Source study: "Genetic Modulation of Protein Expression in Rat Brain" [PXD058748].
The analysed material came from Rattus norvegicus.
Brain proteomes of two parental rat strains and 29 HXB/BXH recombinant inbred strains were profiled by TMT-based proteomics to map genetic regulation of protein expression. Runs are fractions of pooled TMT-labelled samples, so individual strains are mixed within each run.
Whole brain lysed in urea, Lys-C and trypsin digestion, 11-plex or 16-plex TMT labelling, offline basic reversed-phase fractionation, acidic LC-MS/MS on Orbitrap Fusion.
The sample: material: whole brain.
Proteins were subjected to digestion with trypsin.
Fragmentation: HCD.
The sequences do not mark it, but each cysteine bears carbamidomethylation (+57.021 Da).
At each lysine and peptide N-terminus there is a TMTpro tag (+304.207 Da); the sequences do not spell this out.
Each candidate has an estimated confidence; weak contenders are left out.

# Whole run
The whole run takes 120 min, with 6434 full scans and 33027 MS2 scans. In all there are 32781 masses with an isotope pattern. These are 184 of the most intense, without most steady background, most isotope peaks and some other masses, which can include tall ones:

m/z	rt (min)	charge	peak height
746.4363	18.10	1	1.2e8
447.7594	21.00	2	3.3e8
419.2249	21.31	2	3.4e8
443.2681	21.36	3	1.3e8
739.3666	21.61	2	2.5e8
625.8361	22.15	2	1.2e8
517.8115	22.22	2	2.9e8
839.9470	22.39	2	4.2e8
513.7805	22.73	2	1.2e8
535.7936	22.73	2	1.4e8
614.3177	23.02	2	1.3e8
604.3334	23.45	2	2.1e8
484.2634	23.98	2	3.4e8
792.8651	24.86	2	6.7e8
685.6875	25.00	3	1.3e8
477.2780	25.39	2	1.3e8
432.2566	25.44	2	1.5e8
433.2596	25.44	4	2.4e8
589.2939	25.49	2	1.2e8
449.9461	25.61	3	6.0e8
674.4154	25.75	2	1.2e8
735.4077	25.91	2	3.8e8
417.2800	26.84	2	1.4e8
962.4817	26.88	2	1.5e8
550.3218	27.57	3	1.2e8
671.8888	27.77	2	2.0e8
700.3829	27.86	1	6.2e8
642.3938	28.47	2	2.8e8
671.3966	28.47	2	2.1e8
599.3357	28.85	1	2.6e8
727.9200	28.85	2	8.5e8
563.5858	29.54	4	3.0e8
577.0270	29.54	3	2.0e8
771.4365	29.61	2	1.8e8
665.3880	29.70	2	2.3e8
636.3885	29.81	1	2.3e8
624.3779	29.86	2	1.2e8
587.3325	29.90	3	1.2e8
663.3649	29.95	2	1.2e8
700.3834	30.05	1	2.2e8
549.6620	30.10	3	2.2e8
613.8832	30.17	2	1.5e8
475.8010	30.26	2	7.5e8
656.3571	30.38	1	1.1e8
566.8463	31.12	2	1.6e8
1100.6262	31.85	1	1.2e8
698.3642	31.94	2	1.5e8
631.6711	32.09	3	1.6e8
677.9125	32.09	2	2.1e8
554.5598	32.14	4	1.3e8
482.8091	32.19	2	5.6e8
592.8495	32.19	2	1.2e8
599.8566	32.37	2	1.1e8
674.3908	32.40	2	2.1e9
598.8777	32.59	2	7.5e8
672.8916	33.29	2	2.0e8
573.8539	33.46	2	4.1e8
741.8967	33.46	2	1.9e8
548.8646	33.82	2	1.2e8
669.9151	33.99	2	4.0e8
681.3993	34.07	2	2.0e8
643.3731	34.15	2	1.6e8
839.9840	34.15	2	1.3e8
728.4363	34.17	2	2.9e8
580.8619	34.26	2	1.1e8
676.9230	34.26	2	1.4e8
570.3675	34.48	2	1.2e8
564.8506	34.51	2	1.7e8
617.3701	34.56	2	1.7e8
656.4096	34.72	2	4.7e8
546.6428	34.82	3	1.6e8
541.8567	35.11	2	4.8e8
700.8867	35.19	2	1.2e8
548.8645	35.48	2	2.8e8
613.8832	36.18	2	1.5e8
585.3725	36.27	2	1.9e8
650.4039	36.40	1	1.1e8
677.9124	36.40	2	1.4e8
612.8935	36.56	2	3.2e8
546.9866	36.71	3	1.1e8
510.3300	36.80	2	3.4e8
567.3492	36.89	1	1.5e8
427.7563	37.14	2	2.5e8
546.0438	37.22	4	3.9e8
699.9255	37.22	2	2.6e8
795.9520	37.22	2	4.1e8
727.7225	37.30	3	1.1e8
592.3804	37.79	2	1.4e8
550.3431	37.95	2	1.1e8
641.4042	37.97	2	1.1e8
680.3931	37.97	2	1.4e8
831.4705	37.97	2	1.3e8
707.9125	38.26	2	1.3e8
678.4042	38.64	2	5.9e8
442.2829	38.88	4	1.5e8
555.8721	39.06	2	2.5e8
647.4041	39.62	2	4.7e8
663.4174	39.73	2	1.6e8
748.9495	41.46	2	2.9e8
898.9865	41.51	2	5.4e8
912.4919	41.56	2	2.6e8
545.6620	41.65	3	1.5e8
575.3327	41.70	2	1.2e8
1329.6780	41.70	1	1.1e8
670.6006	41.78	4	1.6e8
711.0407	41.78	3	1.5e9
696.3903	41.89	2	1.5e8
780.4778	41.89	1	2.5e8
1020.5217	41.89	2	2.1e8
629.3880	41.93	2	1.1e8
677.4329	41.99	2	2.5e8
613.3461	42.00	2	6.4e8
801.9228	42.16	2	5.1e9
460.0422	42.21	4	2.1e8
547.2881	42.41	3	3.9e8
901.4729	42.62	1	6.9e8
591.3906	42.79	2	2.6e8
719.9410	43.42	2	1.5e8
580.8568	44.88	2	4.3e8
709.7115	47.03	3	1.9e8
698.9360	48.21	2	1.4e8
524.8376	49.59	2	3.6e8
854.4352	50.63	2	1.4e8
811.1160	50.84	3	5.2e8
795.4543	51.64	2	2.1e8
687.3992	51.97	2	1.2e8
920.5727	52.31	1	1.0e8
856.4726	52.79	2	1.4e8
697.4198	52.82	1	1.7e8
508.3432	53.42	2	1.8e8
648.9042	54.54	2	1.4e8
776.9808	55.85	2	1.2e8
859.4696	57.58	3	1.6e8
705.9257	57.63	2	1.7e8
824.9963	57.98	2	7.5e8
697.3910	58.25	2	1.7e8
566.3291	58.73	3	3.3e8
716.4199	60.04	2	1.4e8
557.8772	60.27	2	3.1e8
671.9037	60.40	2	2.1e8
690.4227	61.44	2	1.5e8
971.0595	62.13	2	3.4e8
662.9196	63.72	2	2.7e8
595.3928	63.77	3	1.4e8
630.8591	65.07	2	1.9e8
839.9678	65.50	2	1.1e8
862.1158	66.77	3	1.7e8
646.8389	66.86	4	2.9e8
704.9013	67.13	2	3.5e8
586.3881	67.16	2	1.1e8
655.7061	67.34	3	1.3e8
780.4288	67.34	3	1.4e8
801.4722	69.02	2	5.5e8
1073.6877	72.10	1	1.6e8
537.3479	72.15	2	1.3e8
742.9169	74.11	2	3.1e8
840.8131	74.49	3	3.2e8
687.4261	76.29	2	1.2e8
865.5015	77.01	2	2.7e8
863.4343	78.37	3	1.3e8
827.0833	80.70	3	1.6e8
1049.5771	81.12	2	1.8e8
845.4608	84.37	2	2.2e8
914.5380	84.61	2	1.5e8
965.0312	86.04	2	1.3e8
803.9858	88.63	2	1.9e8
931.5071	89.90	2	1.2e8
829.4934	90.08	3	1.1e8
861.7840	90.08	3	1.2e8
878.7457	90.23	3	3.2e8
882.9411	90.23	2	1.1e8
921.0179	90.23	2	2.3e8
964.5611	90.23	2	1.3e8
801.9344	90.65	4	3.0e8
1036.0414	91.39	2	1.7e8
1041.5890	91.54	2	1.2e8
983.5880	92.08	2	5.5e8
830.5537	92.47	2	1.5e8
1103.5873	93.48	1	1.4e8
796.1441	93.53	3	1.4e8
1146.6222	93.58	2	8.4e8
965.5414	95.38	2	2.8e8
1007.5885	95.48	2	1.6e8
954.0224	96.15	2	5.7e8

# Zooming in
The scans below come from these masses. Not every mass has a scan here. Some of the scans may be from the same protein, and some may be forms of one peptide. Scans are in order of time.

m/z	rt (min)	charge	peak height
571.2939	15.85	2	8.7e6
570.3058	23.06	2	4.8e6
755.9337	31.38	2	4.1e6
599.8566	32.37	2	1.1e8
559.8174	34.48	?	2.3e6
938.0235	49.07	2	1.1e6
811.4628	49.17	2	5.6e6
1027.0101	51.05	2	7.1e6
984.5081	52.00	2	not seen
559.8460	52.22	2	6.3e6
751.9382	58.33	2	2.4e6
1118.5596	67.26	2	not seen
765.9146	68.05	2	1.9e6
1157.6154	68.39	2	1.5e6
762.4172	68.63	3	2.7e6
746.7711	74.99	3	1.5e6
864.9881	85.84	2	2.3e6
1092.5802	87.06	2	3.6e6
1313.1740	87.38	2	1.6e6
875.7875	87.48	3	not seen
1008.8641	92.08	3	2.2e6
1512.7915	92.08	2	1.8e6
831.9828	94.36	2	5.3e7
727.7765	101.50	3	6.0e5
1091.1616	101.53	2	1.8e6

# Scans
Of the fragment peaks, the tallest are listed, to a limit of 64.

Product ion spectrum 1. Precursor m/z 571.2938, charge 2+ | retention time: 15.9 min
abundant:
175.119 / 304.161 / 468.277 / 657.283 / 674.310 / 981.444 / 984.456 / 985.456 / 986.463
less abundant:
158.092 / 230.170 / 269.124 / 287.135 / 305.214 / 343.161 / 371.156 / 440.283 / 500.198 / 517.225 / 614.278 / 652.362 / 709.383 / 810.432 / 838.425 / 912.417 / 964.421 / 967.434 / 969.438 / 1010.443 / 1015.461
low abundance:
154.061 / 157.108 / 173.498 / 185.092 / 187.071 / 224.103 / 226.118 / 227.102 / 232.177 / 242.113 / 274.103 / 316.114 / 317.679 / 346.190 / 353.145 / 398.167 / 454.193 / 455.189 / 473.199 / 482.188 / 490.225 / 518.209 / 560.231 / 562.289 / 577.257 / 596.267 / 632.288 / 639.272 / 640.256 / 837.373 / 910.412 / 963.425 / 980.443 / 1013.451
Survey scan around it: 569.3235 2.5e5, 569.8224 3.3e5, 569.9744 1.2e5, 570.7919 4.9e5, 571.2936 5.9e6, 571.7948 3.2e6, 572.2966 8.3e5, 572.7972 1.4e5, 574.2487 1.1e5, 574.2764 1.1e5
Peak annotations:
ion	m/z
y1	175.119
y2	304.161
y4	490.225
y5	577.257
y6	674.310
b1	468.277
b3	652.362
b4	709.383
b5	838.425
y1-H2O	157.108
y1-NH3	158.092
y2-NH3	287.135
y4-NH3	473.199
y5-NH3	560.231
y6-NH3	657.283
a1	440.283
a5	810.432
p-H2O^2+	562.289
internal PS	185.092
internal GE	187.071
internal PSG-H2O	224.103
internal PSG	242.113
internal SGE	274.103
internal GEE	316.114
internal PSGE	371.156
internal PSGEE	500.198
tag ion	305.214
Candidate peptides:
  YPSGEER	99%
Protein: NADH dehydrogenase [ubiquinone] iron-sulfur protein 8, mitochondrial (Ndufs8, A0A8I6AL00)

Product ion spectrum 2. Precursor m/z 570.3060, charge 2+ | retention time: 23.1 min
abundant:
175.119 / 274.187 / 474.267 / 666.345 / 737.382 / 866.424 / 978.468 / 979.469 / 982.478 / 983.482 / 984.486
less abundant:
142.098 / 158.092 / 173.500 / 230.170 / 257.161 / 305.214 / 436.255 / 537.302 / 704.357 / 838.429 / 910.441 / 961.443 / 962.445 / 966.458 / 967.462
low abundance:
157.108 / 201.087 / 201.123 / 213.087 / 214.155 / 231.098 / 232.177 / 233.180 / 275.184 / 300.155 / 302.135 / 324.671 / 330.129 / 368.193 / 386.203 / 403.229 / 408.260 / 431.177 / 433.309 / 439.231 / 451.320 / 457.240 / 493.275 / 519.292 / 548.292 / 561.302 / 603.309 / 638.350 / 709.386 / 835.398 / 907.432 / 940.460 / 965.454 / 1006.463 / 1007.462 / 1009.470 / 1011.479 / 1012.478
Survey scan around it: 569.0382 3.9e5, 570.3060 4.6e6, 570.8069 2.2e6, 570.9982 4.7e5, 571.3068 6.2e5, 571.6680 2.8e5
Peak annotations:
ion	m/z
y1	175.119
y2	274.187
y3	403.229
y4	474.267
y5	603.309
y6	704.357
b1	436.255
b2	537.302
b3	666.345
b4	737.382
b5	866.424
y1-H2O	157.108
y1-NH3	158.092
y2-NH3	257.161
y3-NH3	386.203
y4-NH3	457.240
b2-H2O	519.292
a1	408.260
a3	638.350
a4	709.386
a5	838.429
p-H2O^2+	561.302
internal EA	201.087
internal TE-H2O	213.087
internal TE	231.098
internal AEV	300.155
internal TEA	302.135
internal EAE	330.129
internal TEAE	431.177
tag ion	305.214
Candidate peptides:
  MTEAEVR	99%
Protein: Serine/threonine-protein phosphatase PP1-beta catalytic subunit (Ppp1cb, P62142)

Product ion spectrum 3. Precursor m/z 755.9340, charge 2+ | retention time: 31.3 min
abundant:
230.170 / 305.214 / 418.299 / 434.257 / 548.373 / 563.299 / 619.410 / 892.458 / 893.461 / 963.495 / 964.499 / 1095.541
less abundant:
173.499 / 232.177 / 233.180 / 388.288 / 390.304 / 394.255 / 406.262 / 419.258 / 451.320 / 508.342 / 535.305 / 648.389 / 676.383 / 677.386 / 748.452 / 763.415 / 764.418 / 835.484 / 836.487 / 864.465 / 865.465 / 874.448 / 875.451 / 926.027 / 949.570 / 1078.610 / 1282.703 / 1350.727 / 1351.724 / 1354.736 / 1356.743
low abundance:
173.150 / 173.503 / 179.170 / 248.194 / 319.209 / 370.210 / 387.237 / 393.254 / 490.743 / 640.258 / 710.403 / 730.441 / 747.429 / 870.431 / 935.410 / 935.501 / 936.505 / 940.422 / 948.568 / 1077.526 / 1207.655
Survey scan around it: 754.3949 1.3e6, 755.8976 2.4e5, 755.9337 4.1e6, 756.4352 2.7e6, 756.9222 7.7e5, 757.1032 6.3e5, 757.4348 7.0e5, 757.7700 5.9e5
Peak annotations:
ion	m/z
y1	451.320
y2	548.373
y3	619.410
y4	748.452
y5	835.484
y6	948.568
b1	434.257
b2	563.299
b3	676.383
b4	763.415
b5	892.458
b6	963.495
y4-H2O	730.441
b5-H2O	874.448
a1	406.262
a2	535.305
a3	648.389
a5	864.465
a6	935.501
tag ion	305.214
y5 isotope	836.487
b6 isotope	964.499
Candidate peptides:
  EEISEAPK	99%
Protein: SWI/SNF related, matrix associated, actin dependent regulator of chromatin, subfamily c, member 2 (Smarcc2, D4A510)

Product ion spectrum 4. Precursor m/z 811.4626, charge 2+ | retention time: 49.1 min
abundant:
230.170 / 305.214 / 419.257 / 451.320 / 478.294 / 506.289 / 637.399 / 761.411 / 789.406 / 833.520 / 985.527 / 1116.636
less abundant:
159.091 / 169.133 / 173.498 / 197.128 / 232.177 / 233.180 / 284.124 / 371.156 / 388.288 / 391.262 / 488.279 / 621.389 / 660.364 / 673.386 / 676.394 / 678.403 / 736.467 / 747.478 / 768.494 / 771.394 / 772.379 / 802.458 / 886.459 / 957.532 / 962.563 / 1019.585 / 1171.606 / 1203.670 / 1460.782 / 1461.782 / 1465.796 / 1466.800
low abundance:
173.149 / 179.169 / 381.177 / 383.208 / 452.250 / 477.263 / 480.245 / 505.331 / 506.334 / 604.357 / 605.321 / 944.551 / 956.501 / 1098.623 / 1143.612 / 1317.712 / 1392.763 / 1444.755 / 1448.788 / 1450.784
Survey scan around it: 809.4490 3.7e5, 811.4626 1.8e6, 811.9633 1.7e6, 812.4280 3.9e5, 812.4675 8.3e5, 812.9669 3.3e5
Peak annotations:
ion	m/z
y1	451.320
y2	637.399
y3	736.467
y4	833.520
y5	962.563
y6	1019.585
y7	1116.636
y8	1203.670
b1	419.257
b2	506.289
b4	660.364
b5	789.406
b6	886.459
b7	985.527
b8	1171.606
y5-H2O	944.551
y7-H2O	1098.623
b2-H2O	488.279
b5-H2O	771.394
b5-NH3	772.379
a1	391.262
a2	478.294
a5	761.411
a7	957.532
a8	1143.612
p-H2O^2+	802.458
internal PV-CO	169.133
internal PV	197.128
internal PGE	284.124
internal SPGE	371.156
internal PGEP	381.177
internal PVW	383.208
internal PGEPV	480.245
imm W	159.091
tag ion	305.214
Candidate peptides:
  NSPGEPVWK	99%
Protein: Sec1 family domain-containing protein 1 (Scfd1, Q62991)

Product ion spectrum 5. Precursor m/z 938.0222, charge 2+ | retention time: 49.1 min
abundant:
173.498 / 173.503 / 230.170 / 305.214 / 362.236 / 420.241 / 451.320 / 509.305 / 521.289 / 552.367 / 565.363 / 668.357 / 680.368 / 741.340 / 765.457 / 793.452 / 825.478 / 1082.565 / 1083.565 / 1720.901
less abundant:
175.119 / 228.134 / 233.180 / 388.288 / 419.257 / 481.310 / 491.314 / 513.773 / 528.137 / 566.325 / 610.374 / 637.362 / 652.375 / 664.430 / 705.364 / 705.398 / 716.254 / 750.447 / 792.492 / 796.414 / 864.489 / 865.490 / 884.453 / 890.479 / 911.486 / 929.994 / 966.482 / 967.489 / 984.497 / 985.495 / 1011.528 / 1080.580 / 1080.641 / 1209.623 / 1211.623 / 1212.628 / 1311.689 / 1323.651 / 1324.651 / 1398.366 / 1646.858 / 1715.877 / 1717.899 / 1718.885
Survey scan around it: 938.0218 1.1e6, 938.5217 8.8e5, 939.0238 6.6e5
Peak annotations:
ion	m/z
y1	451.320
y2	565.363
y3	664.430
y4	792.492
b1	420.241
b2	521.289
b3	668.357
b4	796.414
b6	984.497
b7	1083.565
b8	1211.623
b6-H2O	966.482
tag ion	305.214
b6-H2O isotope	967.489
b6 isotope	985.495
Candidate peptides:
  DTFQSTVQVNK	99%
Protein: Myotubularin related protein 14 (Mtmr14, D3ZMA2)
Probable co-eluting peptide: GFGNIATNEDTK, 2+, precursor 938.01. Ions: b2 509.305, y2 552.367, b3 566.325, b4 680.368, b5 793.452, b6 864.489, y6 1011.528, y7 1082.565, b10 1323.651

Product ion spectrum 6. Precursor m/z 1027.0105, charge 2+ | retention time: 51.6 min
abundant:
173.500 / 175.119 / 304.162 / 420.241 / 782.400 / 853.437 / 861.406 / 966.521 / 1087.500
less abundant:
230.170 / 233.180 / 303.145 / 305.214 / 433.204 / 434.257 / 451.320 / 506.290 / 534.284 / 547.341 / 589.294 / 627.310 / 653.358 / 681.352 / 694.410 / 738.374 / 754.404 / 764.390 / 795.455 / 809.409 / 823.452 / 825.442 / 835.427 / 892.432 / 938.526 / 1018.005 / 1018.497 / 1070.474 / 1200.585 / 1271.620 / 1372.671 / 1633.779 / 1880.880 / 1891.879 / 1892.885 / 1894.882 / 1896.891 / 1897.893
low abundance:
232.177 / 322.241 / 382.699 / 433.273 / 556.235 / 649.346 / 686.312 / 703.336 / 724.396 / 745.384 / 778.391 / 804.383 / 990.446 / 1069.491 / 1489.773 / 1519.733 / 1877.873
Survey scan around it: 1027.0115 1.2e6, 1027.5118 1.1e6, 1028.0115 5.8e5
Peak annotations:
ion	m/z
y1	175.119
y2	304.162
y3	433.204
y5	589.294
y6	703.336
y7	804.383
y8	861.406
y9	990.446
y10	1087.500
y11	1200.585
y12	1271.620
y13	1372.671
y14	1519.733
y15	1633.779
b1	420.241
b2	534.284
b3	681.352
b4	782.400
b5	853.437
b6	966.521
y6-NH3	686.312
y10-H2O	1069.491
y10-NH3	1070.474
y12-H2O^2+	627.310
b4-H2O	764.390
b5-H2O	835.427
a2	506.290
a3	653.358
a4	754.404
a5	825.442
a6	938.526
p-H2O^2+	1018.005
p-NH3^2+	1018.497
internal PEGTNG	556.235
tag ion	305.214
Candidate peptides:
  DNFTAIPEGTNGVEER	99%
Protein: Dihydropyrimidinase-related protein 3 (Dpysl3, Q62952)

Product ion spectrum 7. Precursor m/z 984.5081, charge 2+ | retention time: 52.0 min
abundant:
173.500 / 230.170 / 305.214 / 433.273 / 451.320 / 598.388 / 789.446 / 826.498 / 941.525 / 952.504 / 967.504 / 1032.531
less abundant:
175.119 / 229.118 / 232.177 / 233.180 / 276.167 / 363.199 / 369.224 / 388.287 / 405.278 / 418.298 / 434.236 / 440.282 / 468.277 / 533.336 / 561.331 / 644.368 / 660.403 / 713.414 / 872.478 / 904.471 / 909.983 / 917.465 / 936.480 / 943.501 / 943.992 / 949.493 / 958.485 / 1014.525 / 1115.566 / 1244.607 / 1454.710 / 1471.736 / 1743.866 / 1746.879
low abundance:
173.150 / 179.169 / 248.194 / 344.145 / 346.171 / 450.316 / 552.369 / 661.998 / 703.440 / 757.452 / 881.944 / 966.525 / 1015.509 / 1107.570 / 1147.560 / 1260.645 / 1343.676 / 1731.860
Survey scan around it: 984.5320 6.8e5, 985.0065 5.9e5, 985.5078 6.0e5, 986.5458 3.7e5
Peak annotations:
ion	m/z
y1	175.119
y2	276.167
y3	363.199
y4	434.236
y6	660.403
y7	789.446
y8	904.471
y9	1032.531
y10	1147.560
y11	1260.645
b1	433.273
b2	561.331
b5	936.480
y3-NH3	346.171
y9-H2O	1014.525
y9-NH3	1015.509
y12-CH4SO	1343.676
y13-CH4SO	1471.736
b3-CH4SO	644.368
b4-CH4SO	757.452
b5-CH4SO	872.478
b7-CH4SO	1115.566
b8-CH4SO	1244.607
a1	405.278
a2	533.336
p-CH4SO^2+	952.504
tag ion	305.214
Candidate peptides:
  QQM(+15.99)LDQDELLASTR	99%
Protein: Kinesin heavy chain isoform 5C (Kif5c, P56536)

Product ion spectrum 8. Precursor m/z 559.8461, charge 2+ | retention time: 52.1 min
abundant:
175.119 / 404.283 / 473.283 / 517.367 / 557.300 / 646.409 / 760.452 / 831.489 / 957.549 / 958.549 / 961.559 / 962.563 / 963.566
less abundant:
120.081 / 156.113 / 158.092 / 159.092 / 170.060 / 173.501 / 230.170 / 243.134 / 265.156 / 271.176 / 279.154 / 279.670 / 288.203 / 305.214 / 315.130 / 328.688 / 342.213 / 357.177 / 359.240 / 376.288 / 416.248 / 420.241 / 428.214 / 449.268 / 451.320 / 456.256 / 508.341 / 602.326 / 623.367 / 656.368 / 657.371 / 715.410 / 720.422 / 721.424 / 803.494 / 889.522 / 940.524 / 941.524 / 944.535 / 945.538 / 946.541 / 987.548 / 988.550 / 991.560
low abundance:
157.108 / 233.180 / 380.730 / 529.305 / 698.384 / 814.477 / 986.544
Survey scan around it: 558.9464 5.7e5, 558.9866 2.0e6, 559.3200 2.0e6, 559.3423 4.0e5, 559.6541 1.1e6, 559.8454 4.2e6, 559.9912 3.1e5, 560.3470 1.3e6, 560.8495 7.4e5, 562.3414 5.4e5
Peak annotations:
ion	m/z
y1	175.119
y2	288.203
y3	359.240
y4	473.283
y5	602.326
y6	715.410
b1	404.283
b2	517.367
b3	646.409
b4	760.452
b5	831.489
y1-H2O	157.108
y1-NH3	158.092
y2-NH3	271.176
y3-NH3	342.213
y4-NH3	456.256
y6-NH3	698.384
a1	376.288
a5	803.494
internal ENA	315.130
internal LEN	357.177
internal LENA	428.214
tag ion	305.214
Candidate peptides:
  VLENALR	99%
Protein: Ubiquitin recognition factor in ER-associated degradation protein 1 (Ufd1, Q9ES53)

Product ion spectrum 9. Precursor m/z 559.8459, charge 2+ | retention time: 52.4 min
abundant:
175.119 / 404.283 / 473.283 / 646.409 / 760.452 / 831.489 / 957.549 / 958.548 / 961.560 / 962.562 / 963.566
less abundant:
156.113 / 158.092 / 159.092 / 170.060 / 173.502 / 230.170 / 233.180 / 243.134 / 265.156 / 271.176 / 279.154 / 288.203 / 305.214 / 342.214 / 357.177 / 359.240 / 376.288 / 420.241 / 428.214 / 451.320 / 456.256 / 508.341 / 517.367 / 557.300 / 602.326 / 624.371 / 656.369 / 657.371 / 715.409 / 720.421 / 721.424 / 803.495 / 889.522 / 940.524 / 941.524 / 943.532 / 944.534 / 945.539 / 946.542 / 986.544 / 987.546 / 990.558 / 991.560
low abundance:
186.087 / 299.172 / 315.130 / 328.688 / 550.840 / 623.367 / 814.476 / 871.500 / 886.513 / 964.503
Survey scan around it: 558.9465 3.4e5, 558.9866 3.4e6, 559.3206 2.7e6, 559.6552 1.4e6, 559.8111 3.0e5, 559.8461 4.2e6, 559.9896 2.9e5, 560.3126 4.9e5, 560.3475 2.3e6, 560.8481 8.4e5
Same precursor as scan 8 and at about the same time. Recurring here: scan 8's b4, b5, y1, y2, y3, y4, y5 and y6.
Peak annotations:
ion	m/z
y1	175.119
y2	288.203
y3	359.240
y4	473.283
y5	602.326
y6	715.409
b1	404.283
b2	517.367
b3	646.409
b4	760.452
b5	831.489
y1-NH3	158.092
y2-NH3	271.176
y3-NH3	342.214
y4-NH3	456.256
a1	376.288
a5	803.495
p-H2O^2+	550.840
internal NAL	299.172
internal ENA	315.130
internal LEN	357.177
internal LENA	428.214
tag ion	305.214
Candidate peptides:
  VLENALR	99%
Protein: Ubiquitin recognition factor in ER-associated degradation protein 1 (Ufd1, Q9ES53)

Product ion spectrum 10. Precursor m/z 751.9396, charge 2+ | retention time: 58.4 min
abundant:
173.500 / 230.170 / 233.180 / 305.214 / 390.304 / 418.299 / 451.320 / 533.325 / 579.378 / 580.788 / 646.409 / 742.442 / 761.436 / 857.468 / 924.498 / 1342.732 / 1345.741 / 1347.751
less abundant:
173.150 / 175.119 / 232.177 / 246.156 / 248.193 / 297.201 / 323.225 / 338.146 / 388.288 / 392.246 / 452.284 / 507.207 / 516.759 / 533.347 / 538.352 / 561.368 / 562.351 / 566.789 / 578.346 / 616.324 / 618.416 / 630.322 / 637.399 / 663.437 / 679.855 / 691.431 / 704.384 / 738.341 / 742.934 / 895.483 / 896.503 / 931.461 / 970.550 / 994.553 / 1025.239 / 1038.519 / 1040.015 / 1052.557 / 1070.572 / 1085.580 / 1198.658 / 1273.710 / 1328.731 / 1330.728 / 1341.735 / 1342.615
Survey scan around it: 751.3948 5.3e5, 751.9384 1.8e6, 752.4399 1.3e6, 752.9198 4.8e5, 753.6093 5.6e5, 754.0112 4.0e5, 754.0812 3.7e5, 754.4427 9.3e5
Peak annotations:
ion	m/z
y1	451.320
y2	579.378
y3	742.442
y4	857.468
y5	970.550
y6	1085.580
b1	418.299
b2	533.325
b3	646.409
b4	761.436
b5	924.498
b6	1052.557
y2-H2O	561.368
y2-NH3	562.351
a1	390.304
a3	618.416
a5	896.503
p-H2O^2+	742.934
internal DIDY	507.207
tag ion	305.214
Candidate peptides:
  IDIDYQK	99%
Protein: Splicing factor 3b, subunit 2 (Predicted), isoform CRA_a (Sf3b2, A6HZ38)

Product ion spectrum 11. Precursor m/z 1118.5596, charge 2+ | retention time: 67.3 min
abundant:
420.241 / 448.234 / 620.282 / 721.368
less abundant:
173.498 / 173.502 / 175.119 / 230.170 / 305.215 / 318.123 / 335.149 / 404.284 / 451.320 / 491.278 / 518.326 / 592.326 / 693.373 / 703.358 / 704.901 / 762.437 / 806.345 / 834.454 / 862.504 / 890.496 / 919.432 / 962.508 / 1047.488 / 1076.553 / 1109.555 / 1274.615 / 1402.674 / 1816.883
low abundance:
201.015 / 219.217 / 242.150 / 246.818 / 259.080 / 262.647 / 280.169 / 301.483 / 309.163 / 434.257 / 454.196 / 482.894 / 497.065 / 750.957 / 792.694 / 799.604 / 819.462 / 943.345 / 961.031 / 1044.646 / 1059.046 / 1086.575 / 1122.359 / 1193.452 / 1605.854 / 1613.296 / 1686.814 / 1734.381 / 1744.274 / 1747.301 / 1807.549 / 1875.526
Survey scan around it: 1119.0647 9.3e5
Peak annotations:
ion	m/z
y1	175.119
y2	335.149
y3	448.234
y5	620.282
y7	806.345
y8	919.432
y9	1047.488
y11	1274.615
y12	1402.674
y16	1816.883
b1	420.241
b2	491.278
b3	592.326
b4	721.368
b5	834.454
b6	962.508
b7	1076.553
y2-NH3	318.123
b4-H2O	703.358
a4	693.373
p-H2O^2+	1109.555
internal IQ	242.150
tag ion	305.215
Candidate peptides:
  DATEIQNIQIADGDICR	99%
Protein: Vacuolar protein sorting-associated protein 26C (Vps26c, A0A8I6A9V7)

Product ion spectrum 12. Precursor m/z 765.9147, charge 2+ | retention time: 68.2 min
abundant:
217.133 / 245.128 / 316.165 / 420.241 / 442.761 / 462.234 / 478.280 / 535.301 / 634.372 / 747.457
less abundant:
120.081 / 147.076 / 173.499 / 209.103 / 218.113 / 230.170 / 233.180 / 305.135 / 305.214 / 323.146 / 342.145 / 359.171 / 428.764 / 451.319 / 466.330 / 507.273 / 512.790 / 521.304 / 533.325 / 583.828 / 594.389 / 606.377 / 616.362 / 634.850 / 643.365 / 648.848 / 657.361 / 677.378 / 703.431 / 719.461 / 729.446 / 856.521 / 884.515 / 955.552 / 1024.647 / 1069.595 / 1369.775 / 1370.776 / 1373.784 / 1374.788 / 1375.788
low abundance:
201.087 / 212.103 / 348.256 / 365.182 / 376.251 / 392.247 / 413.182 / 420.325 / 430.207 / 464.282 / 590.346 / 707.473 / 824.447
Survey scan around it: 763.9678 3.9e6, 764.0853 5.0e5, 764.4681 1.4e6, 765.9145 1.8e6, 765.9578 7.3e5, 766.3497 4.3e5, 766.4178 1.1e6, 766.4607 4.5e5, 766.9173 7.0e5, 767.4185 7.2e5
Peak annotations:
ion	m/z
y1	147.076
y2	218.113
y3	365.182
y4	462.234
b1	420.241
b2	533.325
b3	634.372
b4	747.457
b5	884.515
b5^2+	442.761
b6	955.552
b6^2+	478.280
b7	1069.595
b7^2+	535.301
b8^2+	583.828
b9^2+	657.361
y2-NH3	201.087
b3-H2O	616.362
b4-H2O	729.446
b9-NH3^2+	648.848
a1	392.247
a3	606.377
a4	719.461
a5	856.521
internal HA	209.103
internal NP	212.103
internal PF-CO	217.133
internal PF	245.128
internal PFA	316.165
internal HAN	323.146
internal NPF	359.171
internal ANPF	430.207
imm F	120.081
tag ion	305.214
Candidate peptides:
  DITIHANPFAQ	99%
Protein: Peptidyl-prolyl cis-trans isomerase-like 3 (Ppil3, Q812D3)

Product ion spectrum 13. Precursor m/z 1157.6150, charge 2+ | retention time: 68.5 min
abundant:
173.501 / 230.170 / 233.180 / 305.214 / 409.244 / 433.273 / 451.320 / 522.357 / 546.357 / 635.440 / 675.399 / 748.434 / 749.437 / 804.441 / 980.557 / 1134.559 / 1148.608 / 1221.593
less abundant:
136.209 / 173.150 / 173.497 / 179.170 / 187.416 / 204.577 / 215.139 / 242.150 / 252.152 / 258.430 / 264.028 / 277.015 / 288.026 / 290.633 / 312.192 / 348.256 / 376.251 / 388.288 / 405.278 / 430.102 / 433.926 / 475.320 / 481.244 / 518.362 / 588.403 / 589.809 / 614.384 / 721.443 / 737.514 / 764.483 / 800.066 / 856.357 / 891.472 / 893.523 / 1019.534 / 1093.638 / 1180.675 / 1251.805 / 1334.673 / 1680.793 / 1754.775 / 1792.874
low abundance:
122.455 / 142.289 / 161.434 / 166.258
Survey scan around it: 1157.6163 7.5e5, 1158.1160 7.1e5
Peak annotations:
ion	m/z
y1	451.320
y2	522.357
y3	635.440
y4	764.483
y5	893.523
y6	980.557
y7	1093.638
y8	1180.675
b1	433.273
b2	546.357
b3	675.399
b4	804.441
b5	891.472
b6	1019.534
b7	1134.559
b8	1221.593
b9	1334.673
b13	1792.874
a1	405.278
a2	518.362
p-H2O^2+	1148.608
tag ion	305.214
Candidate peptides:
  QLEESQDSLSEELAK	99%
Protein: Kinesin heavy chain isoform 5C (Kif5c, P56536)

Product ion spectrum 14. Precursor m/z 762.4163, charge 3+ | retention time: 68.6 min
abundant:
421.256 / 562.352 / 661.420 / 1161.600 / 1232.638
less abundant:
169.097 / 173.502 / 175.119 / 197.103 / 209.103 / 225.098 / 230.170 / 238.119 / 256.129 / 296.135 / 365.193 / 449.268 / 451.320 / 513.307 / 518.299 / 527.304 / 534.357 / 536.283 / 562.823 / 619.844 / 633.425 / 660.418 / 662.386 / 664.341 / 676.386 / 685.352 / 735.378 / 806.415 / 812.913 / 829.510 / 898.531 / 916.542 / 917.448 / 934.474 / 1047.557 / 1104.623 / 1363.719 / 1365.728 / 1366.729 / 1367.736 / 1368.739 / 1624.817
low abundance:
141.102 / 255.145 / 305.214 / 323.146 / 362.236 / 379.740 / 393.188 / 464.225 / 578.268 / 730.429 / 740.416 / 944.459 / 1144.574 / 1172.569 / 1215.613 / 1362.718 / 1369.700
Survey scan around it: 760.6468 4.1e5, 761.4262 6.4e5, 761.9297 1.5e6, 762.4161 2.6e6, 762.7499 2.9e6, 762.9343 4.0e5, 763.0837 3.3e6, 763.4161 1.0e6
Peak annotations:
ion	m/z
y1	175.119
y3	421.256
y4	536.283
y5	664.341
y6	735.378
y7	806.415
y8	934.474
y9	1047.557
y10	1161.600
y11	1232.638
y12	1369.700
y12^2+	685.352
y15	1624.817
y15^2+	812.913
b1	362.236
b2	449.268
b3	562.352
b4	661.420
b6	829.510
b7	916.542
b8^2+	527.304
b9^2+	562.823
b10^2+	619.844
b11^2+	676.386
b12^2+	740.416
y8-NH3	917.448
y10-NH3	1144.574
y11-NH3	1215.613
b7-H2O	898.531
b8-H2O^2+	518.299
a3	534.357
a4	633.425
internal PA-CO	141.102
internal PA	169.097
internal SH-CO	197.103
internal HA	209.103
internal SH	225.098
internal PAS-H2O	238.119
internal PAS	256.129
internal ASH	296.135
internal HAN	323.146
internal PASH	393.188
internal PASHA	464.225
internal PASHAN	578.268
tag ion	305.214
Candidate peptides:
  GSLVPASHANLQAAQDFVR	99%
Protein: Inter-alpha-trypsin inhibitor heavy chain H1 (Itih1, B2RYM3)

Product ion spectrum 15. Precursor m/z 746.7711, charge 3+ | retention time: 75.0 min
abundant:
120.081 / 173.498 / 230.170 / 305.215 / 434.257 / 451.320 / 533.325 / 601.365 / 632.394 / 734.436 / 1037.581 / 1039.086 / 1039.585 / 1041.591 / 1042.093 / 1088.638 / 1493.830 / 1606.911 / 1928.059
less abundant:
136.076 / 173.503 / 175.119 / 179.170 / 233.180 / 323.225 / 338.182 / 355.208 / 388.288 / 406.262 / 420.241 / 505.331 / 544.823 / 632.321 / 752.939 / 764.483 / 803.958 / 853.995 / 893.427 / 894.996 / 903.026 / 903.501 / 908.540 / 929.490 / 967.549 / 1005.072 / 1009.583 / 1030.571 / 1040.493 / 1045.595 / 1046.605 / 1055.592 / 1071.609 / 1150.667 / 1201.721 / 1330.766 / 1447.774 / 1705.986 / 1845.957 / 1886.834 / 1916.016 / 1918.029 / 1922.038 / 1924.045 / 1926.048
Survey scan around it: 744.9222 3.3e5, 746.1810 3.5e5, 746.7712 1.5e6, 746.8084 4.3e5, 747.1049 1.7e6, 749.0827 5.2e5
Peak annotations:
ion	m/z
y1	451.320
y4	734.436
y7	1088.638
y7^2+	544.823
y8	1201.721
y8^2+	601.365
y9	1330.766
y10	1493.830
y11	1606.911
y11^2+	803.958
y12	1705.986
y13^2+	903.026
b1	434.257
b2	533.325
b3	632.394
b5	908.540
b6	1037.581
b7	1150.667
b10^2+	752.939
y7-NH3	1071.609
a1	406.262
a2	505.331
a6	1009.583
internal PTR	355.208
imm Y	136.076
tag ion	305.215
Candidate peptides:
  EVVLYEIPTRPGEK	99%
Protein: Valine--tRNA ligase, mitochondrial (Vars2, Q6MG21)

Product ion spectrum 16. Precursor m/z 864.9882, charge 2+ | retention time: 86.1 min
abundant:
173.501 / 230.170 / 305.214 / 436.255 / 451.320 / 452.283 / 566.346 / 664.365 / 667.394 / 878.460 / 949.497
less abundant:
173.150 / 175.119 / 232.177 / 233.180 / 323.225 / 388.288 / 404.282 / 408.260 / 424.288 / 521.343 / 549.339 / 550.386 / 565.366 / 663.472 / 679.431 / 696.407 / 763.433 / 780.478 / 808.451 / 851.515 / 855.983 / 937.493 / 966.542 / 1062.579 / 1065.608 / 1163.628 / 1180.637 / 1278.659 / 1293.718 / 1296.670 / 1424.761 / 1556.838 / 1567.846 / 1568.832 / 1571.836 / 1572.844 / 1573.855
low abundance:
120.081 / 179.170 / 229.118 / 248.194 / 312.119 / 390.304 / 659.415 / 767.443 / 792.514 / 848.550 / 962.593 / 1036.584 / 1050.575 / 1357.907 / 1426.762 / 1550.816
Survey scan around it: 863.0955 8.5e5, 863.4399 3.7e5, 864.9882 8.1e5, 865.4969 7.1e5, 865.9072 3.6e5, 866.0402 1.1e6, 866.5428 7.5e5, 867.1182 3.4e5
Peak annotations:
ion	m/z
y1	451.320
y2	566.346
y3	667.394
y4	780.478
y5	851.515
y6	966.542
y7	1065.608
y8	1180.637
y9	1293.718
b1	436.255
b2	549.339
b3	664.365
b4	763.433
b5	878.460
b6	949.497
b7	1062.579
b8	1163.628
b9	1278.659
a1	408.260
a2	521.343
p-H2O^2+	855.983
internal ID	229.118
tag ion	305.214
Candidate peptides:
  MIDVDALTDK	99%
Protein: Xaa-Pro aminopeptidase 1 (Xpnpep1, O54975)

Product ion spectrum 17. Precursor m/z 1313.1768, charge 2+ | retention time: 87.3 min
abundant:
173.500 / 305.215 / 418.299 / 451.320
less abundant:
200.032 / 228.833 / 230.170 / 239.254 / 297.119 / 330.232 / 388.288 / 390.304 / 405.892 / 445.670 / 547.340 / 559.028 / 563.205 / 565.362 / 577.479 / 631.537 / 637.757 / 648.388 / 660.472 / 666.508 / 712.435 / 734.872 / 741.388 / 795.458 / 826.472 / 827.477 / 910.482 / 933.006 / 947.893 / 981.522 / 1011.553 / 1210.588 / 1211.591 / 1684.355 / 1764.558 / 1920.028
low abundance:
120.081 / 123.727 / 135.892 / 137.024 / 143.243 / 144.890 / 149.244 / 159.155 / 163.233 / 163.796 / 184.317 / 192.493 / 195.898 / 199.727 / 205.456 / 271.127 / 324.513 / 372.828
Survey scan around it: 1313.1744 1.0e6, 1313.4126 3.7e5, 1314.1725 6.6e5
Peak annotations:
ion	m/z
y1	451.320
y2	565.362
y3	712.435
y4	826.472
y6	1011.553
b1	418.299
b2	547.340
b3	648.388
b4	795.458
b5	910.482
b6	981.522
b8	1210.588
a1	390.304
imm F	120.081
tag ion	305.215
b8 isotope	1211.591
Candidate peptides:
  LETFDANDLYQGQNFNK	99%
Protein: Rho guanine nucleotide exchange factor 7 (Arhgef7, A0A8I6AP31)

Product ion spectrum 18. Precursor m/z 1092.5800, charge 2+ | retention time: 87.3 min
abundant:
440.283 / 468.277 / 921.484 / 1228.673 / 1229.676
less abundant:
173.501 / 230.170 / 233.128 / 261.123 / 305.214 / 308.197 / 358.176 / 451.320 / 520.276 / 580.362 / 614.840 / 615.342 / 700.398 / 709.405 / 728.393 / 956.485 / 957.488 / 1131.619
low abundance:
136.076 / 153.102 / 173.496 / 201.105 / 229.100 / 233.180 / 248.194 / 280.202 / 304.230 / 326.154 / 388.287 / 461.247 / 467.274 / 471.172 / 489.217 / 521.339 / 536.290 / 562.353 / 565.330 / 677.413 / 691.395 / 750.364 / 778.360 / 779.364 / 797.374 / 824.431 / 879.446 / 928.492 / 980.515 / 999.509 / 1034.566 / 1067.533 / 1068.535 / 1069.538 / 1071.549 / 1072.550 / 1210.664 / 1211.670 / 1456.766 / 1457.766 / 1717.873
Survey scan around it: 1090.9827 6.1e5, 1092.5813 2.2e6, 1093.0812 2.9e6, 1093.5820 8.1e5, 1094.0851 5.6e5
Peak annotations:
ion	m/z
y1	451.320
y2	580.362
y3	709.405
y4	824.431
y5	921.484
y6	1034.566
y7	1131.619
y8	1228.673
y8^2+	614.840
y10	1456.766
b1	468.277
b2	565.330
b3	728.393
b5	956.485
y2-H2O	562.353
y3-H2O	691.395
y8-H2O	1210.664
a1	440.283
a3	700.398
a5	928.492
internal PM-CO	201.105
internal PM	229.100
internal PY-CO	233.128
internal PY	261.123
internal PPL	308.197
internal PMP	326.154
internal PYP	358.176
internal PDEE	471.172
internal PYPM	489.217
internal PPLPD	520.276
internal PMPPL	536.290
imm Y	136.076
tag ion	305.214
y8^2+ isotope	615.342
b5 isotope	957.488
y8-H2O isotope	1211.670
y8 isotope	1229.676
y10 isotope	1457.766
Candidate peptides:
  YPYPMPPLPDEEK	99%
Protein: ADAM metallopeptidase domain 22 (Adam22, A0A8I5Y6E8)

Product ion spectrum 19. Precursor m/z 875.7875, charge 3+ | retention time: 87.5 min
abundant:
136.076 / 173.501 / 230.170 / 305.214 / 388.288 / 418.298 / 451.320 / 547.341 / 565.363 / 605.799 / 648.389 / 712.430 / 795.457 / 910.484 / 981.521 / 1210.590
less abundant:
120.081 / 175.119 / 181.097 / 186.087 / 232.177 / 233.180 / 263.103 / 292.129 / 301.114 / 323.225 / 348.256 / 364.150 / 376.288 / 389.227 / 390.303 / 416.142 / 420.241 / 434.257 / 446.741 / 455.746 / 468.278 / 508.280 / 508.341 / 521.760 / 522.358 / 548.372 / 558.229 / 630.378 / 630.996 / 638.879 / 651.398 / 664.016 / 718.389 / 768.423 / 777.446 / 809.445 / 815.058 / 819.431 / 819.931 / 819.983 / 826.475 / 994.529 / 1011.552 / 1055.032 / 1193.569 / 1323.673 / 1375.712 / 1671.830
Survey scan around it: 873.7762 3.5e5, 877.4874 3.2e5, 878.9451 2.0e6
The same neutral mass as scan 17, at another charge and at about the same time. Recurring here: scan 17's b5, b6, b8, y1, y2, y3, y4 and y6.
Peak annotations:
ion	m/z
y1	451.320
y2	565.363
y3	712.430
y4	826.475
y6	1011.552
b1	418.298
b2	547.341
b3	648.389
b4	795.457
b5	910.484
b6	981.521
b8	1210.590
b9	1323.673
b12	1671.830
y4-NH3	809.445
y6-NH3	994.529
b3-H2O	630.378
b4-H2O	777.446
b8-NH3	1193.569
a1	390.303
internal AN	186.087
internal FD	263.103
internal YQ	292.129
internal DAN	301.114
internal TFD	364.150
internal DAND	416.142
imm F	120.081
imm Y	136.076
tag ion	305.214
Candidate peptides:
  LETFDANDLYQGQNFNK	99%
Protein: Rho guanine nucleotide exchange factor 7 (Arhgef7, A0A8I6AP31)

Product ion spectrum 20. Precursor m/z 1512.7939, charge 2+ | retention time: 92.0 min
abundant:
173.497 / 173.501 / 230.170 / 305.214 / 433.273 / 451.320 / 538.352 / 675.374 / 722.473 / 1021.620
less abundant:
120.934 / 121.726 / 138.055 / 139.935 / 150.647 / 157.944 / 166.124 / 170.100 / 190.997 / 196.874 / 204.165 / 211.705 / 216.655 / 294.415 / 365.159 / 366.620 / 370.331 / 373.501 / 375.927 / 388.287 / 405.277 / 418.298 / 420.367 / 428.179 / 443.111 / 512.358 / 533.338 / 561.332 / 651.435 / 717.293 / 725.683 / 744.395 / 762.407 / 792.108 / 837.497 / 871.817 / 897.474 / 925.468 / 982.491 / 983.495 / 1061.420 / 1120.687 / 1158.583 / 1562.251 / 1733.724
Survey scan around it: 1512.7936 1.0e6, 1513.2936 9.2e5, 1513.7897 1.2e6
Peak annotations:
ion	m/z
y1	451.320
y2	538.352
y3	651.435
y4	722.473
y5	837.497
y7	1021.620
y8	1120.687
b1	433.273
b2	561.332
b3	675.374
b4	762.407
b5	925.468
b6	982.491
b4-H2O	744.395
a1	405.277
a2	533.338
a5	897.474
tag ion	305.214
b6 isotope	983.495
Candidate peptides:
  QQNSYGGFSSTQDTVVALDALSK	99%
Protein: Alpha-1-inhibitor 3 (A1i3, P14046)

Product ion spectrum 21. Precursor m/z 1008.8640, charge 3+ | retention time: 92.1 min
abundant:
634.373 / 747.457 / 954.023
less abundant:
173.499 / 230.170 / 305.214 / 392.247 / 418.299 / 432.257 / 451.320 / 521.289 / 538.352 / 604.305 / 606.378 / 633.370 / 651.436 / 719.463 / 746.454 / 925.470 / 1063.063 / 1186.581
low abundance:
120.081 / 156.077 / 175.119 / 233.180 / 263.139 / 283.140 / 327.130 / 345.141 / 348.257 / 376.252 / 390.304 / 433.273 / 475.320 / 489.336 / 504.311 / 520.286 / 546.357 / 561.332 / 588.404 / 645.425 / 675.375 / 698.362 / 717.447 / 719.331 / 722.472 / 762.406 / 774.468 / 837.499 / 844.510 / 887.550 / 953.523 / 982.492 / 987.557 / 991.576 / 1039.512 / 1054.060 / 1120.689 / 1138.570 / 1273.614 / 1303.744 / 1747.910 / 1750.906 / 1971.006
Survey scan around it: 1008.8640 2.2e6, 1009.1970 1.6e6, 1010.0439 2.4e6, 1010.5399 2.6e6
The same neutral mass as scan 20, at another charge and at about the same time. Shared peaks include scan 20's b5, b6, y1, y2, y3, y4, y5 and y8.
Peak annotations:
ion	m/z
y1	451.320
y2	538.352
y3	651.436
y4	722.472
y5	837.499
y8	1120.689
b1	433.273
b2	561.332
b3	675.375
b4	762.406
b5	925.470
b6	982.492
b7	1039.512
b8	1186.581
b9	1273.614
imm F	120.081
tag ion	305.214
Candidate peptides:
  QQNSYGGFSSTQDTVVALDALSK	90%
Protein: Alpha-1-inhibitor 3 (A1i3, P14046)

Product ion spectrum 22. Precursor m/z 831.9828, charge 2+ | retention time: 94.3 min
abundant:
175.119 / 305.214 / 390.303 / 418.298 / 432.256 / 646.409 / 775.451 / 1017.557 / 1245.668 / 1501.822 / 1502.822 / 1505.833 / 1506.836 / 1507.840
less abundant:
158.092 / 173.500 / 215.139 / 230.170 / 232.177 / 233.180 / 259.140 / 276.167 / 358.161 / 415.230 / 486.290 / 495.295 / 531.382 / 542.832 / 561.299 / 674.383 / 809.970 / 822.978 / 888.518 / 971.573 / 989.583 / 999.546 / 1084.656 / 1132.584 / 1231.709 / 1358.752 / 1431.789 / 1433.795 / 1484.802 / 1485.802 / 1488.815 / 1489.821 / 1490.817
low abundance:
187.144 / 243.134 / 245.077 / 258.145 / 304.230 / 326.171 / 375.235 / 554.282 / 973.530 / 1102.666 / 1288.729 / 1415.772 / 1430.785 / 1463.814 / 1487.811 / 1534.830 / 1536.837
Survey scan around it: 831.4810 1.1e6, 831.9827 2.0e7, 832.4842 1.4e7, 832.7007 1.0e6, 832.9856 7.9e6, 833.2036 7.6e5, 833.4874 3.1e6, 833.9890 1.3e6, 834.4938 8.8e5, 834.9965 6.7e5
Peak annotations:
ion	m/z
y1	175.119
y2	276.167
y3	375.235
y4	432.256
y5	561.299
y6	674.383
y8	888.518
y9	1017.557
y10	1132.584
y11	1245.668
b1	418.298
b2	531.382
b3	646.409
b4	775.451
b6	989.583
b7	1102.666
b8	1231.709
b9	1288.729
y1-NH3	158.092
y2-NH3	259.140
y4-NH3	415.230
y9-H2O	999.546
b6-H2O	971.573
b7-H2O	1084.656
a1	390.303
p-H2O^2+	822.978
internal LT-CO	187.144
internal LT	215.139
internal EL	243.134
internal DE	245.077
internal GVT	258.145
internal LDE	358.161
tag ion	305.214
Candidate peptides:
  LLDELTLEGVTR	99%
Protein: NAD-dependent protein deacetylase sirtuin-2 (Sirt2, Q5RJQ4)

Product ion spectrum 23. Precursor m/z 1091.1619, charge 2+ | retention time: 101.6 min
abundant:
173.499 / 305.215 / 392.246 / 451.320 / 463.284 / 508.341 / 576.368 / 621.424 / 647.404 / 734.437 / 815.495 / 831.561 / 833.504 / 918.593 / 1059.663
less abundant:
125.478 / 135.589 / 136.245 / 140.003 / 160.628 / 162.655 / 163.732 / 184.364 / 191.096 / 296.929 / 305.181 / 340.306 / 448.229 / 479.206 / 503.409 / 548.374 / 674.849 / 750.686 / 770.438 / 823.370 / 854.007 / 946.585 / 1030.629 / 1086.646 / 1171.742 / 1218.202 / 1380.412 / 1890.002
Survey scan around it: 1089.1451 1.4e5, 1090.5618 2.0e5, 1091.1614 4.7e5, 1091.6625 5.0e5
Peak annotations:
ion	m/z
y1	451.320
y2	508.341
y3	621.424
y5	831.561
y6	918.593
b1	392.246
b2	463.284
b3	576.368
b4	647.404
b5	734.437
b6	833.504
b7	946.585
y9-CH4SO	1171.742
b6-H2O	815.495
b9-CH4SO	1086.646
a3	548.374
tag ion	305.215
Candidate peptides:
  SALASVIM(+15.99)GLSPILGK	99%
Protein: Protein phosphatase 2 scaffold subunit A alpha (Ppp2r1a, A0ABK0M661)

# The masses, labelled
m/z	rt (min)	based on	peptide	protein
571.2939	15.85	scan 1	YPSGEER	Ndufs8
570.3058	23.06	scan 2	MTEAEVR	Ppp1cb
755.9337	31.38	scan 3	EEISEAPK	Smarcc2
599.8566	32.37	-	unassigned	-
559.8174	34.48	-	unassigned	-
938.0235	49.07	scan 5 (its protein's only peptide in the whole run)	DTFQSTVQVNK	Mtmr14 (rests on one peptide)
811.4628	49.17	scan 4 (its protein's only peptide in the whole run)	NSPGEPVWK	Scfd1 (rests on one peptide)
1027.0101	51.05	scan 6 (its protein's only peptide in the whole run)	DNFTAIPEGTNGVEER	Dpysl3 (rests on one peptide)
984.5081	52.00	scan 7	QQM(+15.99)LDQDELLASTR	Kif5c
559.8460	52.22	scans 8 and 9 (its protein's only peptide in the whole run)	VLENALR	Ufd1 (rests on one peptide)
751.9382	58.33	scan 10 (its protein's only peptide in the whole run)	IDIDYQK	Sf3b2 (rests on one peptide)
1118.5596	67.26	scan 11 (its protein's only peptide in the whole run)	DATEIQNIQIADGDICR	Vps26c (rests on one peptide)
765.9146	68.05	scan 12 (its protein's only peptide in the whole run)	DITIHANPFAQ	Ppil3 (rests on one peptide)
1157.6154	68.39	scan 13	QLEESQDSLSEELAK	Kif5c
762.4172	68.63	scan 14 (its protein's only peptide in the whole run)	GSLVPASHANLQAAQDFVR	Itih1 (rests on one peptide)
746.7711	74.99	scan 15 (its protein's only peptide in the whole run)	EVVLYEIPTRPGEK	Vars2 (rests on one peptide)
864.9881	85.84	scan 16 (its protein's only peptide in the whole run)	MIDVDALTDK	Xpnpep1 (rests on one peptide)
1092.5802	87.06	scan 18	YPYPMPPLPDEEK	Adam22
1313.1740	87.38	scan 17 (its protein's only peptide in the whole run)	LETFDANDLYQGQNFNK	Arhgef7 (rests on one peptide)
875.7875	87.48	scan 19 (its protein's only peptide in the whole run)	LETFDANDLYQGQNFNK	Arhgef7 (rests on one peptide)
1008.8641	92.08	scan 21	QQNSYGGFSSTQDTVVALDALSK	A1i3
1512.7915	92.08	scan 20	QQNSYGGFSSTQDTVVALDALSK	A1i3
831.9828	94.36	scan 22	LLDELTLEGVTR	Sirt2
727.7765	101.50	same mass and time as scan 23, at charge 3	SALASVIM(+15.99)GLSPILGK	Ppp2r1a
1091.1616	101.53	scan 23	SALASVIM(+15.99)GLSPILGK	Ppp2r1a

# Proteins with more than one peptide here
- Scans 7 and 13: 2 peptides of Kinesin heavy chain isoform 5C (Kif5c, P56536). These scans cover residues 446-459 and 655-669 of its 955 residues.